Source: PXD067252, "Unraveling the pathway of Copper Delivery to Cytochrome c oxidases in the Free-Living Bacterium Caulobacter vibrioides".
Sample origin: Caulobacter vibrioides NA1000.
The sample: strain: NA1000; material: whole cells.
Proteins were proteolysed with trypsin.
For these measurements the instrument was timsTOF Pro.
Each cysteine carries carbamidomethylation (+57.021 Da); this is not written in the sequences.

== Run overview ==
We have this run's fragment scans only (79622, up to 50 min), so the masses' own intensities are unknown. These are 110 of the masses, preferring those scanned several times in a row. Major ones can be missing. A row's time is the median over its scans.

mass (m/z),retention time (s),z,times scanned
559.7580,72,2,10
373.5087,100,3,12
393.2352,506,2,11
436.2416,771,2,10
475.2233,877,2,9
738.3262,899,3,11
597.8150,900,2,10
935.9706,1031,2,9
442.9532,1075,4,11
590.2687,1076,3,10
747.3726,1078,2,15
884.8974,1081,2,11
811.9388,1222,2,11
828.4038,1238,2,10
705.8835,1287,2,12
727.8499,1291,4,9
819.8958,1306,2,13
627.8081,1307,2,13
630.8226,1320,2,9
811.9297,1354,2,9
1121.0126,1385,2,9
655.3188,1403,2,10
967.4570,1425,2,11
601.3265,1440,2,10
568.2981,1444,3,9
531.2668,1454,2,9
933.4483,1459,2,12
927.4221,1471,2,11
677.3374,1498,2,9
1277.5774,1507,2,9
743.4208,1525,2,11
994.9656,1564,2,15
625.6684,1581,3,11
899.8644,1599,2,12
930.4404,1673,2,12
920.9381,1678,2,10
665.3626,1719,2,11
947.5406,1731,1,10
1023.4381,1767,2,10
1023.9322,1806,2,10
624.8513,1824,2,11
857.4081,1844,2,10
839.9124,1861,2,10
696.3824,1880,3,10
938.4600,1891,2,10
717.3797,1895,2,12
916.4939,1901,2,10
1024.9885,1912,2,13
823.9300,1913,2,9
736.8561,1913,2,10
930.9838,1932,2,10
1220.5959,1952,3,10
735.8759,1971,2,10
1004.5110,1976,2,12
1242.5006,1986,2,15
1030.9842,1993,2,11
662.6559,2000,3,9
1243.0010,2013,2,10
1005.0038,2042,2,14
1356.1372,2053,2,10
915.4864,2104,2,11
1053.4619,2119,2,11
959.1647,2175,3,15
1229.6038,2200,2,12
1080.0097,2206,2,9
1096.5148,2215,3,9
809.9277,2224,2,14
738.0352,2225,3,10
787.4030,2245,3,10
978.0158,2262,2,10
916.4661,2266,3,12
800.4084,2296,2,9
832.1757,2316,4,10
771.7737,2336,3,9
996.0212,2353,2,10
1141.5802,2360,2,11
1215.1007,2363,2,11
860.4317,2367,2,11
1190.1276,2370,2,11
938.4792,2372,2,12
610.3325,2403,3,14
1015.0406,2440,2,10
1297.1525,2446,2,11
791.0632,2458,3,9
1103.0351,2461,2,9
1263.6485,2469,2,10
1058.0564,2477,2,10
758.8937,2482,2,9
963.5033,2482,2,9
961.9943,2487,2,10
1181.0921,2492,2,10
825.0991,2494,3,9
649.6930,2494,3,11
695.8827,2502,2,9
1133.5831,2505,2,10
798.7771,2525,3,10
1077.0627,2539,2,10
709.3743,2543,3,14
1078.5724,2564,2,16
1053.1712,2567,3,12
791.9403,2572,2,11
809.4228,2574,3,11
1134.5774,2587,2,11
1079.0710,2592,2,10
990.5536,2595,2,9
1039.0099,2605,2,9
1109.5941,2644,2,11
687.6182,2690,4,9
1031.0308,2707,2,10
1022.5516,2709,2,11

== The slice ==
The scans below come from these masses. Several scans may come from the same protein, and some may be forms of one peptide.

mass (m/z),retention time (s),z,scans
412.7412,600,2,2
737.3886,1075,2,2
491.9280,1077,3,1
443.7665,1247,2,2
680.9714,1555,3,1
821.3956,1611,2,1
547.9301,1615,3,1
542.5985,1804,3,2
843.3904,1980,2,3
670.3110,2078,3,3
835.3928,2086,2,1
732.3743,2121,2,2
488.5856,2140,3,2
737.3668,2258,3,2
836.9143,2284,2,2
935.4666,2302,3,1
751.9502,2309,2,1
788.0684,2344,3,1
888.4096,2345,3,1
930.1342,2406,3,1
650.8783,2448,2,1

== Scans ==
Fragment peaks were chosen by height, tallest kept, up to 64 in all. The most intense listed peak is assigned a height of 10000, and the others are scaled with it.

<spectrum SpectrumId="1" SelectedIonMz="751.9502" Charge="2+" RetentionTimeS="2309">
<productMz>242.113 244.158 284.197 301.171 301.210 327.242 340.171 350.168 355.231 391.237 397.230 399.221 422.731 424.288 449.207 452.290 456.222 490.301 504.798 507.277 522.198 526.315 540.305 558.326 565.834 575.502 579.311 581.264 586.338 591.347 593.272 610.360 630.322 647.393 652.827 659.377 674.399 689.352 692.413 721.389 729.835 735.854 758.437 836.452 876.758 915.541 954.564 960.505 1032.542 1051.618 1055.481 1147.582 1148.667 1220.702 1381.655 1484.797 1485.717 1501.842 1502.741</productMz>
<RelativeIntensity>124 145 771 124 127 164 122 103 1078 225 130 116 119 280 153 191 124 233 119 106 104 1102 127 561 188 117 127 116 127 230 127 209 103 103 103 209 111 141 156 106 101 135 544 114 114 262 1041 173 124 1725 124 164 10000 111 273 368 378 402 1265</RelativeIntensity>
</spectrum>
Labelled peaks: y5 at 558.326, y6 +T at 659.377, y7 +V at 758.437, y9 +PV at 954.564, y10 +P at 1051.618, y10²⁺ at 526.315, y11 +P at 1148.667, y12²⁺ +A at 610.360, b3 +GLL at 284.197, b4 +A at 355.231, b5 +P at 452.290, y5-H2O at 540.305, y11-H2O²⁺ at 565.834, a4 at 327.242, int(PPPV) at 391.237, int(PPPVV) at 490.301
Candidate: GLLAPPPVVTPQVSK (confidence 0.99)

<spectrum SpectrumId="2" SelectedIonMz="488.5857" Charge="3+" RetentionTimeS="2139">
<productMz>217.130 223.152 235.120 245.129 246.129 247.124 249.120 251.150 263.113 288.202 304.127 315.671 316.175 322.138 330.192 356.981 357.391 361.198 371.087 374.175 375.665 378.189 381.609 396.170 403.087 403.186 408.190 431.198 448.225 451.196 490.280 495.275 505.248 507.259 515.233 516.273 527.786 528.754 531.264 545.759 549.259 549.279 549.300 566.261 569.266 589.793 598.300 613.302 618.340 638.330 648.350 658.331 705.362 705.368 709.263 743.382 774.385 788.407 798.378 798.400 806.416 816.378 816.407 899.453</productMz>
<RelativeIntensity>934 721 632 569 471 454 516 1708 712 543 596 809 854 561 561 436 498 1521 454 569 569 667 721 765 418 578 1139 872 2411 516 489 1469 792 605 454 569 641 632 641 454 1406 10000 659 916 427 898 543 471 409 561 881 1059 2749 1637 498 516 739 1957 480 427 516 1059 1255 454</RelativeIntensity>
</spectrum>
Labelled peaks: y2 +WR at 361.198, y3 +S at 448.225, y4 +T at 549.279, y5 +V at 648.350, y6 +G at 705.368, y7 +T at 806.416, b2 +LH at 251.150, b4 +PF at 495.275, b5 +Y at 658.331, b7 +TG at 816.407, y3-NH3 at 431.198, y4-H2O at 531.264, y5-H2O²⁺ at 315.671, y7-H2O at 788.407, y10-H2O²⁺ at 598.300, b3-H2O at 330.192, b7-H2O at 798.400, a2 at 223.152, int(HP) at 235.120, int(PF) at 245.129, int(YTG-H2O) at 304.127, int(YTG) at 322.138, int(PFY) at 408.190, int(PFYTG) at 566.261
Candidate: LHPFYTGVTSWR (confidence 0.99)

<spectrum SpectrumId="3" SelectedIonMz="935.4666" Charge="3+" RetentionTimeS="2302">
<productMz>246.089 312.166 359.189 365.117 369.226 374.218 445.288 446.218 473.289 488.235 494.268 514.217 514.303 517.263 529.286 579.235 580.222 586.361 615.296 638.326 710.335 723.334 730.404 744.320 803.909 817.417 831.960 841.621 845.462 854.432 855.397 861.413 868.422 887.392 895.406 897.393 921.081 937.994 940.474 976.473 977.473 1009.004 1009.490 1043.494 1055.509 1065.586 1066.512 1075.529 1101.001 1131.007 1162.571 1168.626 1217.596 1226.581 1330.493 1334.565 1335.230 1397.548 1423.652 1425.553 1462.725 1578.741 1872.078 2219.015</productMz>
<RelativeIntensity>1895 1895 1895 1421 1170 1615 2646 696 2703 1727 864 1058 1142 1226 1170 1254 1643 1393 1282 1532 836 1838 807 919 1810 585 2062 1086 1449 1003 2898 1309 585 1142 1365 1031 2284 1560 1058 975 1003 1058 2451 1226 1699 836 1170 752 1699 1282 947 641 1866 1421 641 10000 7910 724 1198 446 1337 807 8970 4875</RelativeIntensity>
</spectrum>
Labelled peaks: y5²⁺ at 359.189, y7 +SG at 861.413, y8²⁺ +N at 488.235, y13 at 1462.725, y19²⁺ at 1009.004, y20²⁺ +D at 1066.512, y21 +S at 2219.015, b3 +ILM[+15.9949] at 374.218, b4 +V at 473.289, b5 +I at 586.361, y21-H2O²⁺ at 1101.001, a4 at 445.288
Candidate: ILM[+15.9949]VISDGAPVDDSTLSVNSGHYLER (confidence 0.90)

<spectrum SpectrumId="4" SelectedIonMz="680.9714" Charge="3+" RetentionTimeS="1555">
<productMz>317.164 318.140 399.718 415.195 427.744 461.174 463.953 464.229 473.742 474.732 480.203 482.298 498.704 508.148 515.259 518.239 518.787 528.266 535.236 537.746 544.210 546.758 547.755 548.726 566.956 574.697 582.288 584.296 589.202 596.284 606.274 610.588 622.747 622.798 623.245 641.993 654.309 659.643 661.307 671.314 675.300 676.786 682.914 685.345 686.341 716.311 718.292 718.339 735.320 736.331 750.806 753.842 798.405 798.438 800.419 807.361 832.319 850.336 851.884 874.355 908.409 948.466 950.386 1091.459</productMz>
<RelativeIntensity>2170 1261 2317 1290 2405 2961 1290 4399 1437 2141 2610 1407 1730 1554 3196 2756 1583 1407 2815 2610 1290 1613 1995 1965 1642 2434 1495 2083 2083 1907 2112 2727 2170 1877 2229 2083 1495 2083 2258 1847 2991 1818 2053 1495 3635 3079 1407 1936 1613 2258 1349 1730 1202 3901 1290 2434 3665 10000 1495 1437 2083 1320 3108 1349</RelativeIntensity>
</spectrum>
Labelled peaks: y5 at 535.236, y6 +A at 606.274, y7 +E at 735.320, y8 +D at 850.336, y10²⁺ +M[+15.9949]V at 548.726, b5 at 584.296, b6 +T at 685.345, b7 +L at 798.438, b7²⁺ at 399.718, b9²⁺ +M[+15.9949]M[+15.9949] at 546.758, b10²⁺ +V at 596.284, b13²⁺ +DEA at 753.842, y7-NH3 at 718.292, y8-H2O at 832.319, b8-H2O²⁺ at 464.229, b9-H2O²⁺ at 537.746, precursor-CH4SO³⁺ at 659.643, precursor-NH3³⁺ at 675.300, int(PIGTL) at 482.298
Candidate: CRPIGTLM[+15.9949]M[+15.9949]VDEAGSDEK (confidence 0.99)

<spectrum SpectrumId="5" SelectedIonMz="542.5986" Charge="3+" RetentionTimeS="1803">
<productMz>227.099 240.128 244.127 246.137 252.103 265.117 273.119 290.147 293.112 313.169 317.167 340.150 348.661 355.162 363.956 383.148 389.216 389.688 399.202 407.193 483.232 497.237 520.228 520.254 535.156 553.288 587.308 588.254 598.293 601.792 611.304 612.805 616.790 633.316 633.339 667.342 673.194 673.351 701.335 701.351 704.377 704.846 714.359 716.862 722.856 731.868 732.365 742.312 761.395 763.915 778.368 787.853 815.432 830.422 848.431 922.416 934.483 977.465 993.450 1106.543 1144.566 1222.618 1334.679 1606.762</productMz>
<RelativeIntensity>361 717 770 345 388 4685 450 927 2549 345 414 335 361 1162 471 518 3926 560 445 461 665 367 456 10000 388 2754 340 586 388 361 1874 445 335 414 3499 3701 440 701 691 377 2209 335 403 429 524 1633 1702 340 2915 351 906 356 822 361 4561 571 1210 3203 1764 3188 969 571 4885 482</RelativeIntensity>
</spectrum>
Labelled peaks: y2 +DR at 290.147, y3 +V at 389.216, y4 +M at 520.254, y5 +L at 633.339, y6 +A at 704.377, y7 +G at 761.395, y8 +S at 848.431, y9 +E at 977.465, y10²⁺ +K at 553.288, y12²⁺ +ID at 667.342, y13²⁺ +E at 731.868, b2 +YE at 293.112, b6 at 778.368, b6²⁺ at 389.688, b8 +SG at 922.416, b9 +A at 993.450, b9²⁺ at 497.237, b10 +L at 1106.543, y2-NH3 at 273.119, y8-H2O at 830.422, y11-H2O²⁺ at 601.792, y13-H2O²⁺ at 722.856, a2 at 265.117, int(DK) at 244.127, y13²⁺ M+1 at 732.365
Candidate: YEIDKESGALMVDR (confidence 0.99)

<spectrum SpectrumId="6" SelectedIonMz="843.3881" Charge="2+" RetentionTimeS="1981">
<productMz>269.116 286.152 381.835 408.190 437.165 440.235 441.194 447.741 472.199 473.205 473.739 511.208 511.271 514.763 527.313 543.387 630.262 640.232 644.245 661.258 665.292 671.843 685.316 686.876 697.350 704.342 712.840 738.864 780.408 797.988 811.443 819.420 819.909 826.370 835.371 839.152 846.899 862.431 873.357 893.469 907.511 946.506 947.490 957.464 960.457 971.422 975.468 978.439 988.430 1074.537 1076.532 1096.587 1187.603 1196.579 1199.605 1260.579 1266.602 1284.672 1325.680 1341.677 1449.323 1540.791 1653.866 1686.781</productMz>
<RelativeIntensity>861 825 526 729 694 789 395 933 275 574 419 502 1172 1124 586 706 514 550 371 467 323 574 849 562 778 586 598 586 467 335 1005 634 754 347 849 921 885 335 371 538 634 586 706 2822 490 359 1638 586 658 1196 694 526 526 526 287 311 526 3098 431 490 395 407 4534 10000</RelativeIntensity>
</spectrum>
Labelled peaks: y3 +HQR at 440.235, y4 +A at 511.271, y5 +W at 697.350, y7 +LM[+15.9949] at 957.464, y8²⁺ +A at 514.763, y11²⁺ +DGE at 665.292, b4 at 472.199, y2-NH3 at 286.152, y7-CH4SO at 893.469, y10-H2O at 1196.579, y12-H2O²⁺ at 712.840, b5-H2O at 511.208, b9-H2O at 971.422
Candidate: ENIDGEALM[+15.9949]WAHQR (confidence 0.99)

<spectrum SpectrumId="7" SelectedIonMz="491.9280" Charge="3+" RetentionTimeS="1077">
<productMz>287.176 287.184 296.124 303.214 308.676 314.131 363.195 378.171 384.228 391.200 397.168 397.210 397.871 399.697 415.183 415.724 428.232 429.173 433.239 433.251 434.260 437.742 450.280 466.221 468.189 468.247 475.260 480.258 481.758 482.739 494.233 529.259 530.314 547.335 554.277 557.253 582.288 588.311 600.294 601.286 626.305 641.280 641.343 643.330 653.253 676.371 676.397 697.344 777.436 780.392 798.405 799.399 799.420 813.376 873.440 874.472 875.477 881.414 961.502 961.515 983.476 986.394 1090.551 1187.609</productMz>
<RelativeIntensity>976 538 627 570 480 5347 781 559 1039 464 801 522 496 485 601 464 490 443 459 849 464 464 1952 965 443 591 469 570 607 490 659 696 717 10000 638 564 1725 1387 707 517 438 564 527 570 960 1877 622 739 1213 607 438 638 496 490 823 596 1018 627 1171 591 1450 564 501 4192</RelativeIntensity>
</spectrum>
Labelled peaks: y2 +KR at 303.214, y3 +F at 450.280, y4 +P at 547.335, y5 +E at 676.371, y6 +T at 777.436, y7 +P at 874.472, y7²⁺ at 437.742, y8 +S at 961.515, y9 +E at 1090.551, y10 +P at 1187.609, y12³⁺ +SK at 468.247, b3 +ASK at 287.176, b4 +P at 384.228, b6 +ES at 600.294, b7 +P at 697.344, b8 +T at 798.405, b8²⁺ at 399.697, y3-NH3 at 433.251, y4-NH3 at 530.314, b6-H2O at 582.288, b8-H2O at 780.392, int(ESPT) at 415.183, int(PESPTE) at 641.280
Candidate: ASKPESPTEPFKR (confidence 0.99)

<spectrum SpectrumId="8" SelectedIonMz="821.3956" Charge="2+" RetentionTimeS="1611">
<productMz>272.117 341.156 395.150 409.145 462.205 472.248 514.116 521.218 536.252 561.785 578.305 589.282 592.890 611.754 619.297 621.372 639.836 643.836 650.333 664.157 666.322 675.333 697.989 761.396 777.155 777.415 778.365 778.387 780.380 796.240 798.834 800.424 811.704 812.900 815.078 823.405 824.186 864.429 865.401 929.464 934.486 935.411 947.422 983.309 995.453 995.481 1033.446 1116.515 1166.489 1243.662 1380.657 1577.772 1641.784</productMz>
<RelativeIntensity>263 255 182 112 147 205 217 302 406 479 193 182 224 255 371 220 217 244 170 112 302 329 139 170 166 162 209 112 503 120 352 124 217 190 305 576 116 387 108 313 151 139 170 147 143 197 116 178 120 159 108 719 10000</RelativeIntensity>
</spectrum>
Compared with scan 5, this peptide measures about 16.00 Da heavier. Recurring here: scan 5's b6. Moved by the same mass: that scan's y4 to 536.252, y8 to 864.429.
Labelled peaks: y4 at 536.252, y8 at 864.429, b6 at 778.365, b7 +S at 865.401, precursor at 1641.784
Candidate: YEIDKESGALM[+15.9949]VDR (confidence 0.90)

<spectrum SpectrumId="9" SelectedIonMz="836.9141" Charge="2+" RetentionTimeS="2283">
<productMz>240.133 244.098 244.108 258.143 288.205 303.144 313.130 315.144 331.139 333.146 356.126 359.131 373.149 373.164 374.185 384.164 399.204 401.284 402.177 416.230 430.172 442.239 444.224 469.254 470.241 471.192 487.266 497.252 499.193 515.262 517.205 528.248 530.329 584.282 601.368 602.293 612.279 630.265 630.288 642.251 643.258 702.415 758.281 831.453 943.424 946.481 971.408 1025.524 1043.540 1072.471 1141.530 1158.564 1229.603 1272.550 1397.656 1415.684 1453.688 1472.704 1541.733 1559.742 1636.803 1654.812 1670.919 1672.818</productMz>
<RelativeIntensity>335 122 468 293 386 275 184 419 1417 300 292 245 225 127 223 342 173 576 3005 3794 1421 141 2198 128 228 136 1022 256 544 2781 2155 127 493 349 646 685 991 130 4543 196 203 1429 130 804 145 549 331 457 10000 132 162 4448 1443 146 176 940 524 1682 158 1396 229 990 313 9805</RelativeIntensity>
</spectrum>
Labelled peaks: y2 +IR at 288.205, y3 +I at 401.284, y4 +E at 530.329, y5 +A at 601.368, y6 +T at 702.415, y7 +E at 831.453, y7²⁺ at 416.230, y8 +D at 946.481, y9 +P at 1043.540, y10 +D at 1158.564, y11 +A at 1229.603, y12 +W at 1415.684, y13 +G at 1472.704, y14 +S at 1559.742, b3 +ISG at 258.143, b4 +W at 444.224, b5 +A at 515.262, b6 +D at 630.288, b9 +PDE at 971.408, b10 +T at 1072.471, b12 +AE at 1272.550, y9-H2O at 1025.524, y10-NH3 at 1141.530, y12-H2O at 1397.656, y14-H2O at 1541.733, b3-H2O at 240.133, b5-H2O at 497.252, b6-H2O at 612.279, a5 at 487.266, a6 at 602.293, precursor at 1672.818, int(GW) at 244.108, int(SGW-H2O) at 313.130, int(GWA) at 315.144, int(SGW) at 331.139, int(WAD) at 373.149, int(SGWA) at 402.177, int(GWAD) at 430.172, int(PDETAE) at 643.258
Candidate: ISGWADPDETAEIIR (confidence 0.99)

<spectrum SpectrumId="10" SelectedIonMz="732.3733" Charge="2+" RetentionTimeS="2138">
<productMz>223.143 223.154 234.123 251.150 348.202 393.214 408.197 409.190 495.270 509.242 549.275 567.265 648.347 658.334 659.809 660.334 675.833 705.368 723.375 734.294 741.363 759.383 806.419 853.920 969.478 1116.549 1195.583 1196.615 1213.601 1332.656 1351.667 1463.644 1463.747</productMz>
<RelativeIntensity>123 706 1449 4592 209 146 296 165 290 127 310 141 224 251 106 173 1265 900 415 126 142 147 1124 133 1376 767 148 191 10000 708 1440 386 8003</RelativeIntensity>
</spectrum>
Same neutral mass as scan 2, at another charge and at about the same time. Shared peaks include that scan's b2, b4, b5, y4, y5, y6 and y7.
Labelled peaks: y4 at 549.275, y5 +V at 648.347, y6 +G at 705.368, y7 +T at 806.419, y8 +Y at 969.478, y9 +F at 1116.549, y10 +P at 1213.601, y11²⁺ +H at 675.833, b2 +LH at 251.150, b3 +P at 348.202, b4 +F at 495.270, b5 +Y at 658.334, b6 +T at 759.383, y10-H2O at 1195.583, y11-H2O at 1332.656, a2 at 223.154, precursor-H2O²⁺ at 723.375, precursor at 1463.747, int(PFYT) at 509.242
Candidate: LHPFYTGVTSWR (confidence 0.99)

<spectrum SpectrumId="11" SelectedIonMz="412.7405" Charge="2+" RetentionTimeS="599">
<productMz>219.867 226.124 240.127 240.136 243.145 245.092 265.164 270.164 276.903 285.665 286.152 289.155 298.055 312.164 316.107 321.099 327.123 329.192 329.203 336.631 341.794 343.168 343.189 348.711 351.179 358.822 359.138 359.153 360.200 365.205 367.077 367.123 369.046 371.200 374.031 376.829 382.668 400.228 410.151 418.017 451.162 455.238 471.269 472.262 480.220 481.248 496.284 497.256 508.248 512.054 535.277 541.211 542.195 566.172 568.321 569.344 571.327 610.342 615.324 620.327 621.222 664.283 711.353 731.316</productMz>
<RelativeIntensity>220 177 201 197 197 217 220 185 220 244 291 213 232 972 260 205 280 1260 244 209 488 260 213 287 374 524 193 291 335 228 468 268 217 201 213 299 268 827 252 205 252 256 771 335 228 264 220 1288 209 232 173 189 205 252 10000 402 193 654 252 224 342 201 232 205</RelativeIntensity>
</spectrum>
Labelled peaks: y3 +PGR at 329.192, y4 +A at 400.228, y5 +A at 471.269, y6 +P at 568.321, y7²⁺ +K at 348.711, b6 at 496.284, y3-NH3 at 312.164, b3-NH3 at 240.136
Candidate: AGKPAAPGR (confidence 0.99)

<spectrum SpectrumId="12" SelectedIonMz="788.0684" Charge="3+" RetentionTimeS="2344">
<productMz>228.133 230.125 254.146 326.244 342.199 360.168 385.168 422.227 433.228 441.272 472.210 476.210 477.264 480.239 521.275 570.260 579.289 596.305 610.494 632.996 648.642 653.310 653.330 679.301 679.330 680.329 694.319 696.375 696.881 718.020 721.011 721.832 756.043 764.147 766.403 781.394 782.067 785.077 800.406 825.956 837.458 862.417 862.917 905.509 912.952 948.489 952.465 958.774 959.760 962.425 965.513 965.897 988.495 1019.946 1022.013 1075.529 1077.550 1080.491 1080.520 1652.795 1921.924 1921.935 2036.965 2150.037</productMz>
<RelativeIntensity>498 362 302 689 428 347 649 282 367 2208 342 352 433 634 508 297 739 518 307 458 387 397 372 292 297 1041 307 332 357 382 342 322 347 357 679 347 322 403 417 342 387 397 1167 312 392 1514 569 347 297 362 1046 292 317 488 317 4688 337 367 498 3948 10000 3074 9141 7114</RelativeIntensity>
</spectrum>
Labelled peaks: y4 at 579.289, y5 +D at 694.319, y11²⁺ at 721.832, y13 +PL at 1652.795, y14²⁺ +A at 862.417, y15²⁺ +T at 912.952, y16 +P at 1921.924, y17 +D at 2036.965, y18 +I at 2150.037, y18²⁺ at 1075.529, b3 +VII at 326.244, b4 +D at 441.272, y3-H2O at 433.228, y16-H2O²⁺ at 952.465, b15-H2O²⁺ at 825.956, precursor-H2O³⁺ at 782.067
Candidate: VIIDPTAPLSFKQEEDQEFR (confidence 0.90)

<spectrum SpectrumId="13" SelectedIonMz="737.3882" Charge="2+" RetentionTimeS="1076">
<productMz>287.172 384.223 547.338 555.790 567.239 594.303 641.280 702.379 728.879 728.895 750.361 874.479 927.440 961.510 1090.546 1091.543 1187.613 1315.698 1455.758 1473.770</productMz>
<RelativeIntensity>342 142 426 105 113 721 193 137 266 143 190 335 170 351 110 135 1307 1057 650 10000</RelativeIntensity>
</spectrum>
The same neutral mass as scan 7, in a different charge state and at about the same time. Recurring here: that scan's b3, b4, y4, y7, y8, y9 and y10.
Labelled peaks: y4 at 547.338, y7 +PTE at 874.479, y8 +S at 961.510, y9 +E at 1090.546, y10 +P at 1187.613, y10²⁺ at 594.303, y11 +K at 1315.698, b3 +ASK at 287.172, b4 +P at 384.223, b9 at 927.440, precursor-NH3²⁺ at 728.879, precursor at 1473.770, int(PESPTE) at 641.280, y9 M+1 at 1091.543
Candidate: ASKPESPTEPFKR (confidence 0.99)

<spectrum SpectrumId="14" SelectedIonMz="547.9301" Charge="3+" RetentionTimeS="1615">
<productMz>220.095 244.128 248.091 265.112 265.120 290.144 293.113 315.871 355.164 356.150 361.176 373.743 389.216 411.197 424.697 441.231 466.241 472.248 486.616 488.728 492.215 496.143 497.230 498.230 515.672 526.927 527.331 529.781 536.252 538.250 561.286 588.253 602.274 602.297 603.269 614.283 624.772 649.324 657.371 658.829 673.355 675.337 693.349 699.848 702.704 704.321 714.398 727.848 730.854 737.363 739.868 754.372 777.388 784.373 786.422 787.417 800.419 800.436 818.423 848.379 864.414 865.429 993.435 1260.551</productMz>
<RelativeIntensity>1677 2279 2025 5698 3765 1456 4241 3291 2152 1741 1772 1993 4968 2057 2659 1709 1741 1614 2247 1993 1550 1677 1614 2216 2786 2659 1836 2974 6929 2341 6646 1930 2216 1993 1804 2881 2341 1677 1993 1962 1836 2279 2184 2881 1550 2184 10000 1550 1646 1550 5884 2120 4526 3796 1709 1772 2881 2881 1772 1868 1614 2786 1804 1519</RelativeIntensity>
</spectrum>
Relative to scan 5, this peptide measures about 15.99 Da heavier. Recurring here: scan 5's b2, b9, b9²⁺, y2 and y3. Shifted by that mass, divided by the ion's charge: scan 5's y4 to 536.252, y7 to 777.388, y8 to 864.414, y10²⁺ to 561.286, y12²⁺ to 675.337.
Labelled peaks: y2 +DR at 290.144, y3 +V at 389.216, y4 +M[+15.9949] at 536.252, y7 +GAL at 777.388, y8 +S at 864.414, y10²⁺ +KE at 561.286, y12²⁺ +ID at 675.337, y13²⁺ +E at 739.868, b2 +YE at 293.113, b5 +IDK at 649.324, b9 at 993.435, b9²⁺ at 497.230, y4-CH4SO at 472.248, y9-NH3²⁺ at 488.728, y13-H2O²⁺ at 730.854, b7-NH3 at 848.379, a2 at 265.120
Candidate: YEIDKESGALM[+15.9949]VDR (confidence 0.99)

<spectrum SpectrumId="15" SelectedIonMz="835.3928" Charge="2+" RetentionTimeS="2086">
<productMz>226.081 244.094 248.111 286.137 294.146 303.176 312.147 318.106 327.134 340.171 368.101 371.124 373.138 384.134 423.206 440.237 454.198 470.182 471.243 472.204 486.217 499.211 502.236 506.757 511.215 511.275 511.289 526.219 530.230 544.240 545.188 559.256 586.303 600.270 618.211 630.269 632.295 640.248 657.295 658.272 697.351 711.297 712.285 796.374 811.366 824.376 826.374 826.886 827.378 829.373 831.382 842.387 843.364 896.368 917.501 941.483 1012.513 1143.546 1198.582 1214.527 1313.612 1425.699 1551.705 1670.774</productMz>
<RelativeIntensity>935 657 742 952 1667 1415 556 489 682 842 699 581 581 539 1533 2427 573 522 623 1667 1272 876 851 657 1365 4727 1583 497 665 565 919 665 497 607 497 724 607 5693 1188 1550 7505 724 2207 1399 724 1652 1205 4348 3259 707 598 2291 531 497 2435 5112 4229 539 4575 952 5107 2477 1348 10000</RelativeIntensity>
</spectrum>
Compared with scan 6, the neutral mass is about 15.99 Da lighter. The peaks in common include that scan's b4, y3, y4 and y5. Moved by the same mass, divided by the ion's charge: that scan's y7 to 941.483, y8²⁺ to 506.757, y11²⁺ to 657.295.
Labelled peaks: y2 +QR at 303.176, y3 +H at 440.237, y4 +A at 511.275, y5 +W at 697.351, y7 +LM at 941.483, y7²⁺ at 471.243, y8 +A at 1012.513, y8²⁺ at 506.757, y10 +GE at 1198.582, y11 +D at 1313.612, y11²⁺ at 657.295, b2 +EN at 244.094, b4 +ID at 472.204, b6 +GE at 658.272, b8 +AL at 842.387, y3-NH3 at 423.206, y6-NH3 at 811.366, b2-H2O at 226.081, b4-H2O at 454.198, b5-H2O at 511.215, b6-H2O at 640.248, b7-H2O at 711.297, b7-NH3 at 712.285, b8-H2O at 824.376, a6 at 630.269, precursor-H2O²⁺ at 826.374, precursor-NH3²⁺ at 826.886, int(DGEA) at 373.138
Candidate: ENIDGEALMWAHQR (confidence 0.99)

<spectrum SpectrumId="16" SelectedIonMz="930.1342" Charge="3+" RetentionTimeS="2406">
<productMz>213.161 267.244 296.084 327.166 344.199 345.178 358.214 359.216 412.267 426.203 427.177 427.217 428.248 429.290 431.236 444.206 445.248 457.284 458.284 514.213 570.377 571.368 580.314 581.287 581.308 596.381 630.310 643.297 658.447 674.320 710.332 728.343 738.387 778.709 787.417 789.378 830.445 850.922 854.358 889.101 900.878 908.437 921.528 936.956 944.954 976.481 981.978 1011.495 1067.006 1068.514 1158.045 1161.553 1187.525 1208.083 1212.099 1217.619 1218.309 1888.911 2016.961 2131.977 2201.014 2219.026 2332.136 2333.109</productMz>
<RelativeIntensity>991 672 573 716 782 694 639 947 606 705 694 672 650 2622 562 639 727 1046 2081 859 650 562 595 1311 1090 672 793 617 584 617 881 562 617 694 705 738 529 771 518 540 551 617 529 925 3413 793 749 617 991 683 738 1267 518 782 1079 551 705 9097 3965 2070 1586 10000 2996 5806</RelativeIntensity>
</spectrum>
Against scan 3, this peptide measures about 16.00 Da lighter. The peaks in common include that scan's y21. Moved by the same mass: that scan's b3 to 358.214, b4 to 457.284, b5 to 570.377.
Labelled peaks: y4 at 580.314, y10 at 1161.553, y10²⁺ at 581.287, y14²⁺ at 789.378, y17 +PVD at 1888.911, y17²⁺ at 944.954, y19 +GA at 2016.961, y20 +D at 2131.977, y21 +S at 2219.026, y22 +I at 2332.136, b3 +ILM at 358.214, b4 +V at 457.284, b5 +I at 570.377, y21-H2O at 2201.014, y22-NH3²⁺ at 1158.045, a4 at 429.290, int(VI) at 213.161, int(LMV) at 344.199, int(MVIS) at 431.236, int(PVDDS) at 514.213
Candidate: ILMVISDGAPVDDSTLSVNSGHYLER (confidence 0.90)

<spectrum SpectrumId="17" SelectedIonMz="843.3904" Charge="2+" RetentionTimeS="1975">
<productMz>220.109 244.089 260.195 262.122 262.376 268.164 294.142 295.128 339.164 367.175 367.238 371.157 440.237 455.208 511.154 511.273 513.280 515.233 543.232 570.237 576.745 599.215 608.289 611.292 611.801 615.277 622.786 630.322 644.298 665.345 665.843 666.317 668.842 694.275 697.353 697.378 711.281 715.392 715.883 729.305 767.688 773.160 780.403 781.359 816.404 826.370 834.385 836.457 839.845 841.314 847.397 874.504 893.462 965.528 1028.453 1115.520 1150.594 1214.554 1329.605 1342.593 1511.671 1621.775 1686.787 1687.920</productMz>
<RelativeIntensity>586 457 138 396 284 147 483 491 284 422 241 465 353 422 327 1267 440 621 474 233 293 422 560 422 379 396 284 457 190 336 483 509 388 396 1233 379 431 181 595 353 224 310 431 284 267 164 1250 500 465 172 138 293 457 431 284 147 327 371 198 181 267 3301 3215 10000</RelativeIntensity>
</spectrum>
The same precursor as scan 6 and at about the same time. The peaks in common include scan 6's y3, y4 and y5.
Labelled peaks: y3 +HQR at 440.237, y4 +A at 511.273, y5 +W at 697.353, y11 at 1329.605, b2 +EN at 244.089, b7 at 729.305, b13 at 1511.671, b3-H2O at 339.164, precursor-H2O²⁺ at 834.385
Candidate: ENIDGEALM[+15.9949]WAHQR (confidence 0.99)

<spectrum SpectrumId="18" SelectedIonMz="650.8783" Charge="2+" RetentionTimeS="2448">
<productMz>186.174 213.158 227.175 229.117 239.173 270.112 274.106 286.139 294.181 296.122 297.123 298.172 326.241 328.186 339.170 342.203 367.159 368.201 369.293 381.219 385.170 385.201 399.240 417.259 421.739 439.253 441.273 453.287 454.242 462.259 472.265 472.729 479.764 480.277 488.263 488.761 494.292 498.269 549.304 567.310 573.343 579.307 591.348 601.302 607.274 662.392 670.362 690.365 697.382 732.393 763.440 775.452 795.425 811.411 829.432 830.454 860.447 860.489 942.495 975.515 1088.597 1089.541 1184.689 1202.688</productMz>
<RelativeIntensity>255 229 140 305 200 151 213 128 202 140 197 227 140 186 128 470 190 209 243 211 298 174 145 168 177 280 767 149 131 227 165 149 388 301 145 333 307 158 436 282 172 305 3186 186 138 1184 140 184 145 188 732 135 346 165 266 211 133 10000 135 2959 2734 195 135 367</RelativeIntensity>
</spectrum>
Compared with scan 12, the neutral mass is about 1061.44 Da lighter. Shared peaks include that scan's b3 and b4. Moved by the same mass: that scan's y13 to 591.348 (y5 here), y16 to 860.489 (y8 here), y17 to 975.515 (y9 here), y18 to 1088.597 (y10 here).
Labelled peaks: y2 +FK at 294.181, y3 +S at 381.219, y4 +L at 494.292, y5 +P at 591.348, y6 +A at 662.392, y7 +T at 763.440, y8 +P at 860.489, y9 +D at 975.515, y9²⁺ at 488.263, y10 +I at 1088.597, b2 +VI at 213.158, b3 +I at 326.241, b4 +D at 441.273, y5-H2O at 573.343, y8-H2O²⁺ at 421.739, int(II) at 227.175, int(ID) at 229.117, int(IID) at 342.203, int(DPTA) at 385.170, int(IIDP) at 439.253, int(PTAPLS) at 567.310
Candidate: VIIDPTAPLSFK (confidence 0.99)

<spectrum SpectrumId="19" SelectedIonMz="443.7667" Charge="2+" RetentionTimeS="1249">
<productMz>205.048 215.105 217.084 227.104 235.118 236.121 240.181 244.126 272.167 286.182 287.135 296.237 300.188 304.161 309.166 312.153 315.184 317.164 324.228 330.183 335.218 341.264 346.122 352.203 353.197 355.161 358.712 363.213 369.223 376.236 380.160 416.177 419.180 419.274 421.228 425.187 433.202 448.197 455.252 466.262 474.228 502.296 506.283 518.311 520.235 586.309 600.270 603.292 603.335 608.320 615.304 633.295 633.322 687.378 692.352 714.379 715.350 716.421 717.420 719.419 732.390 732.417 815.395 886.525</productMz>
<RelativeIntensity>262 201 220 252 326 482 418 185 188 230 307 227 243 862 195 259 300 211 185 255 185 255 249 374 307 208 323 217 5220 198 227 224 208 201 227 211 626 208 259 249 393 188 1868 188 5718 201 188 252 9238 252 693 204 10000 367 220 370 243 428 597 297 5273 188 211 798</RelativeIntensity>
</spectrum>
Labelled peaks: y2 +PR at 272.167, y3 +P at 369.223, y4 +H at 506.283, y5 +P at 603.335, y6 +L at 716.421, y6²⁺ at 358.712, b5 at 518.311, y5-NH3 at 586.309, precursor at 886.525
Candidate: AVLPHPPR (confidence 0.99)
Further peaks fit a co-eluting peptide: GVVLSEER (2+, m/z 444.74): y2 at 304.161, y3 at 433.202, y4 at 520.235, y5 at 633.322, y6 at 732.390

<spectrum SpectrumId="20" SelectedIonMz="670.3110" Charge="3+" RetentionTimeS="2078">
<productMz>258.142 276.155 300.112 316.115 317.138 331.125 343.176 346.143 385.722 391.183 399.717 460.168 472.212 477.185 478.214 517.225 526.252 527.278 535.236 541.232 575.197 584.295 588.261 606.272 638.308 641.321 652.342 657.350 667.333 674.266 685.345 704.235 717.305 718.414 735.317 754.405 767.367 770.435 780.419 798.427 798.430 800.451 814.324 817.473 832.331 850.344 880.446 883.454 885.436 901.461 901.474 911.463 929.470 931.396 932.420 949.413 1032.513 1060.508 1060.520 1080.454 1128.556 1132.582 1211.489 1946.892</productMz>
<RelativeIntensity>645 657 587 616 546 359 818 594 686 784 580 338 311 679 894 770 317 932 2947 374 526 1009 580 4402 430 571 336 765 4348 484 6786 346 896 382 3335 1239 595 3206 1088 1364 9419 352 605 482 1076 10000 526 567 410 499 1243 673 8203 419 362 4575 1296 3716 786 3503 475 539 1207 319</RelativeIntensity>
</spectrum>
Against scan 4, this peptide measures about 31.98 Da lighter. The peaks in common include that scan's b5, b6, b7, b7²⁺, y5, y6, y7 and y8.
Labelled peaks: y2 +EK at 276.155, y3 +D at 391.183, y4 +S at 478.214, y5 +G at 535.236, y6 +A at 606.272, y7 +E at 735.317, y8 +D at 850.344, y9 +V at 949.413, y10 +M at 1080.454, y11 +M at 1211.489, b2 +CR at 317.138, b4 +PI at 527.278, b5 +G at 584.295, b6 +T at 685.345, b6²⁺ at 343.176, b7 +L at 798.430, b7²⁺ at 399.717, b8 +M at 929.470, b9 +M at 1060.508, y2-H2O at 258.142, y5-H2O at 517.225, y6-H2O at 588.261, y7-H2O at 717.305, y8-H2O at 832.331, y9-H2O at 931.396, b2-NH3 at 300.112, b6-H2O at 667.333, b7-H2O at 780.419, b8-H2O at 911.463, a6 at 657.350, a7 at 770.435, a8 at 901.474, a9 at 1032.513, int(DEA) at 316.115, int(AGSD) at 331.125, int(MVD) at 346.143, int(MMVD) at 477.185
Candidate: CRPIGTLMMVDEAGSDEK (confidence 0.99)

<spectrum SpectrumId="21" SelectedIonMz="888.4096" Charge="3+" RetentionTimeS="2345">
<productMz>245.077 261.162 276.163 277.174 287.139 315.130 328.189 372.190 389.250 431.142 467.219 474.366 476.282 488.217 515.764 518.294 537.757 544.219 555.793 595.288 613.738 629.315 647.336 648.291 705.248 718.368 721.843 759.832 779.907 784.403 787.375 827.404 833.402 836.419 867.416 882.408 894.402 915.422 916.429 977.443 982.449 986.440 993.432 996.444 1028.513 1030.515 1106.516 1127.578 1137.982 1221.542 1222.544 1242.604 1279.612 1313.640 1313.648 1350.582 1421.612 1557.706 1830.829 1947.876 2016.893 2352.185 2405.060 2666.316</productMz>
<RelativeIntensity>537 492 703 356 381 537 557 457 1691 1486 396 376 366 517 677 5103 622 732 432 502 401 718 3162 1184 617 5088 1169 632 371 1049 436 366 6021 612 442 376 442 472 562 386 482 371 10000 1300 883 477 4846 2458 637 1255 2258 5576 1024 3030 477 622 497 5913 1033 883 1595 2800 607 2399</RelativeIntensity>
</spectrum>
Labelled peaks: y2 +TR at 276.163, y3 +L at 389.250, y4 +E at 518.294, y5 +E at 647.336, y6 +A at 718.368, y7 +D at 833.402, y8 +C at 993.432, y9 +L at 1106.516, y10 +D at 1221.542, y11 +E at 1350.582, y12 +A at 1421.612, b2 +IF at 261.162, b8 at 915.422, b9 +I at 1028.513, b10 +V at 1127.578, b11 +D at 1242.604, b12 +A at 1313.640, b13²⁺ +E at 721.843, b14 +D at 1557.706, b16 +LC at 1830.829, b18 +DA at 2016.893, b20²⁺ +EE at 1137.982, y5-H2O at 629.315, y8-H2O²⁺ at 488.217, y13-H2O²⁺ at 759.832, precursor-H2O³⁺ at 882.408, int(DE) at 245.077, int(IVD) at 328.189, int(DAED) at 431.142
Candidate: IFTTAHDEIVDAEDLCDAEELTR (confidence 0.99)

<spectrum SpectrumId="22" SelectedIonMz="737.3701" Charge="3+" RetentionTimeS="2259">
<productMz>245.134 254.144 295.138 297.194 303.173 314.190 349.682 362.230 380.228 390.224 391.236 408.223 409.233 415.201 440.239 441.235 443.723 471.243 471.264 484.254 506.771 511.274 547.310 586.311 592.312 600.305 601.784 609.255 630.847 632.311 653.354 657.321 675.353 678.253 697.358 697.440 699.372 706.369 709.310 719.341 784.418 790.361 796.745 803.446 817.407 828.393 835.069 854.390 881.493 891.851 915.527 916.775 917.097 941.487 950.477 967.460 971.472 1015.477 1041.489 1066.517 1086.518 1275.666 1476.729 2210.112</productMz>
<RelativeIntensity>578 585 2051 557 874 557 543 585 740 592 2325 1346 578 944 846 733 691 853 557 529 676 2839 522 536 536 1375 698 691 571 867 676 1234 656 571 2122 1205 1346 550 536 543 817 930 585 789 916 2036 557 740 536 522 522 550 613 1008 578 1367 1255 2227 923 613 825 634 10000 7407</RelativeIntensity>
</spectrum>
Compared with scan 15, this peptide measures about 540.32 Da heavier. The peaks in common include scan 15's y2, y3, y4, y5, y7 and y7²⁺. Shifted by that mass: scan 15's b2 to 784.418 (b7 here).
Labelled peaks: y2 +QR at 303.173, y3 +H at 440.239, y4 +A at 511.274, y5 +W at 697.358, y6 +M at 828.393, y7 +L at 941.487, y7²⁺ at 471.243, y17³⁺ at 675.353, b7 at 784.418, b9²⁺ +ID at 506.771, b6-NH3 at 653.354, precursor at 2210.112
Candidate: EGLLKENIDGEALMWAHQR (confidence 0.90)

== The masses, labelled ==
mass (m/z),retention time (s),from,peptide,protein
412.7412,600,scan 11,AGKPAAPGR,Cobaltochelatase subunit CobT (A0A0H3C7M1)
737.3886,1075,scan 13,ASKPESPTEPFKR,Cobaltochelatase subunit CobT (A0A0H3C7M1)
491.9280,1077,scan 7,ASKPESPTEPFKR,Cobaltochelatase subunit CobT (A0A0H3C7M1)
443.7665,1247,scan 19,AVLPHPPR,Cobaltochelatase subunit CobT (A0A0H3C7M1)
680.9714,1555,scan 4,CRPIGTLM[+15.9949]M[+15.9949]VDEAGSDEK,ppa
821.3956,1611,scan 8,YEIDKESGALM[+15.9949]VDR,ppa
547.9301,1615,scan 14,YEIDKESGALM[+15.9949]VDR,ppa
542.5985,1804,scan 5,YEIDKESGALMVDR,ppa
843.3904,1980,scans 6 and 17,ENIDGEALM[+15.9949]WAHQR,Cobaltochelatase subunit CobT (A0A0H3C7M1)
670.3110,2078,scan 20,CRPIGTLMMVDEAGSDEK,ppa
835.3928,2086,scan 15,ENIDGEALMWAHQR,Cobaltochelatase subunit CobT (A0A0H3C7M1)
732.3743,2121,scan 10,LHPFYTGVTSWR,ppa
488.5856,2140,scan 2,LHPFYTGVTSWR,ppa
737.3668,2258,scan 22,EGLLKENIDGEALMWAHQR,Cobaltochelatase subunit CobT (A0A0H3C7M1)
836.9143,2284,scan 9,ISGWADPDETAEIIR,ppa
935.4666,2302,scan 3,ILM[+15.9949]VISDGAPVDDSTLSVNSGHYLER,Cobaltochelatase subunit CobT (A0A0H3C7M1)
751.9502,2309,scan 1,GLLAPPPVVTPQVSK,Cobaltochelatase subunit CobT (A0A0H3C7M1)
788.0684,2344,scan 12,VIIDPTAPLSFKQEEDQEFR,Cobaltochelatase subunit CobT (A0A0H3C7M1)
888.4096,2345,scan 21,IFTTAHDEIVDAEDLCDAEELTR,Cobaltochelatase subunit CobT (A0A0H3C7M1)
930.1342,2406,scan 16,ILMVISDGAPVDDSTLSVNSGHYLER,Cobaltochelatase subunit CobT (A0A0H3C7M1)
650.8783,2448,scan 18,VIIDPTAPLSFK,Cobaltochelatase subunit CobT (A0A0H3C7M1)

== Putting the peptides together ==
- Scans 1, 3, 6, 7, 11, 12, 13, 15, 16, 17, 18, 19, 21 and 22: 10 peptides of Cobaltochelatase subunit CobT (CCNA_00708, A0A0H3C7M1). These scans cover residues 2-14, 45-52, 310-332, 384-403, 465-473, 502-520, 530-555 and 621-635 of its 642 residues.
- Scans 2, 4, 5, 8, 9, 10, 14 and 20: 4 peptides of Inorganic pyrophosphatase (ppa, Q9AC20). These scans cover residues 31-44, 88-105, 114-125 and 153-167 of its 177 residues.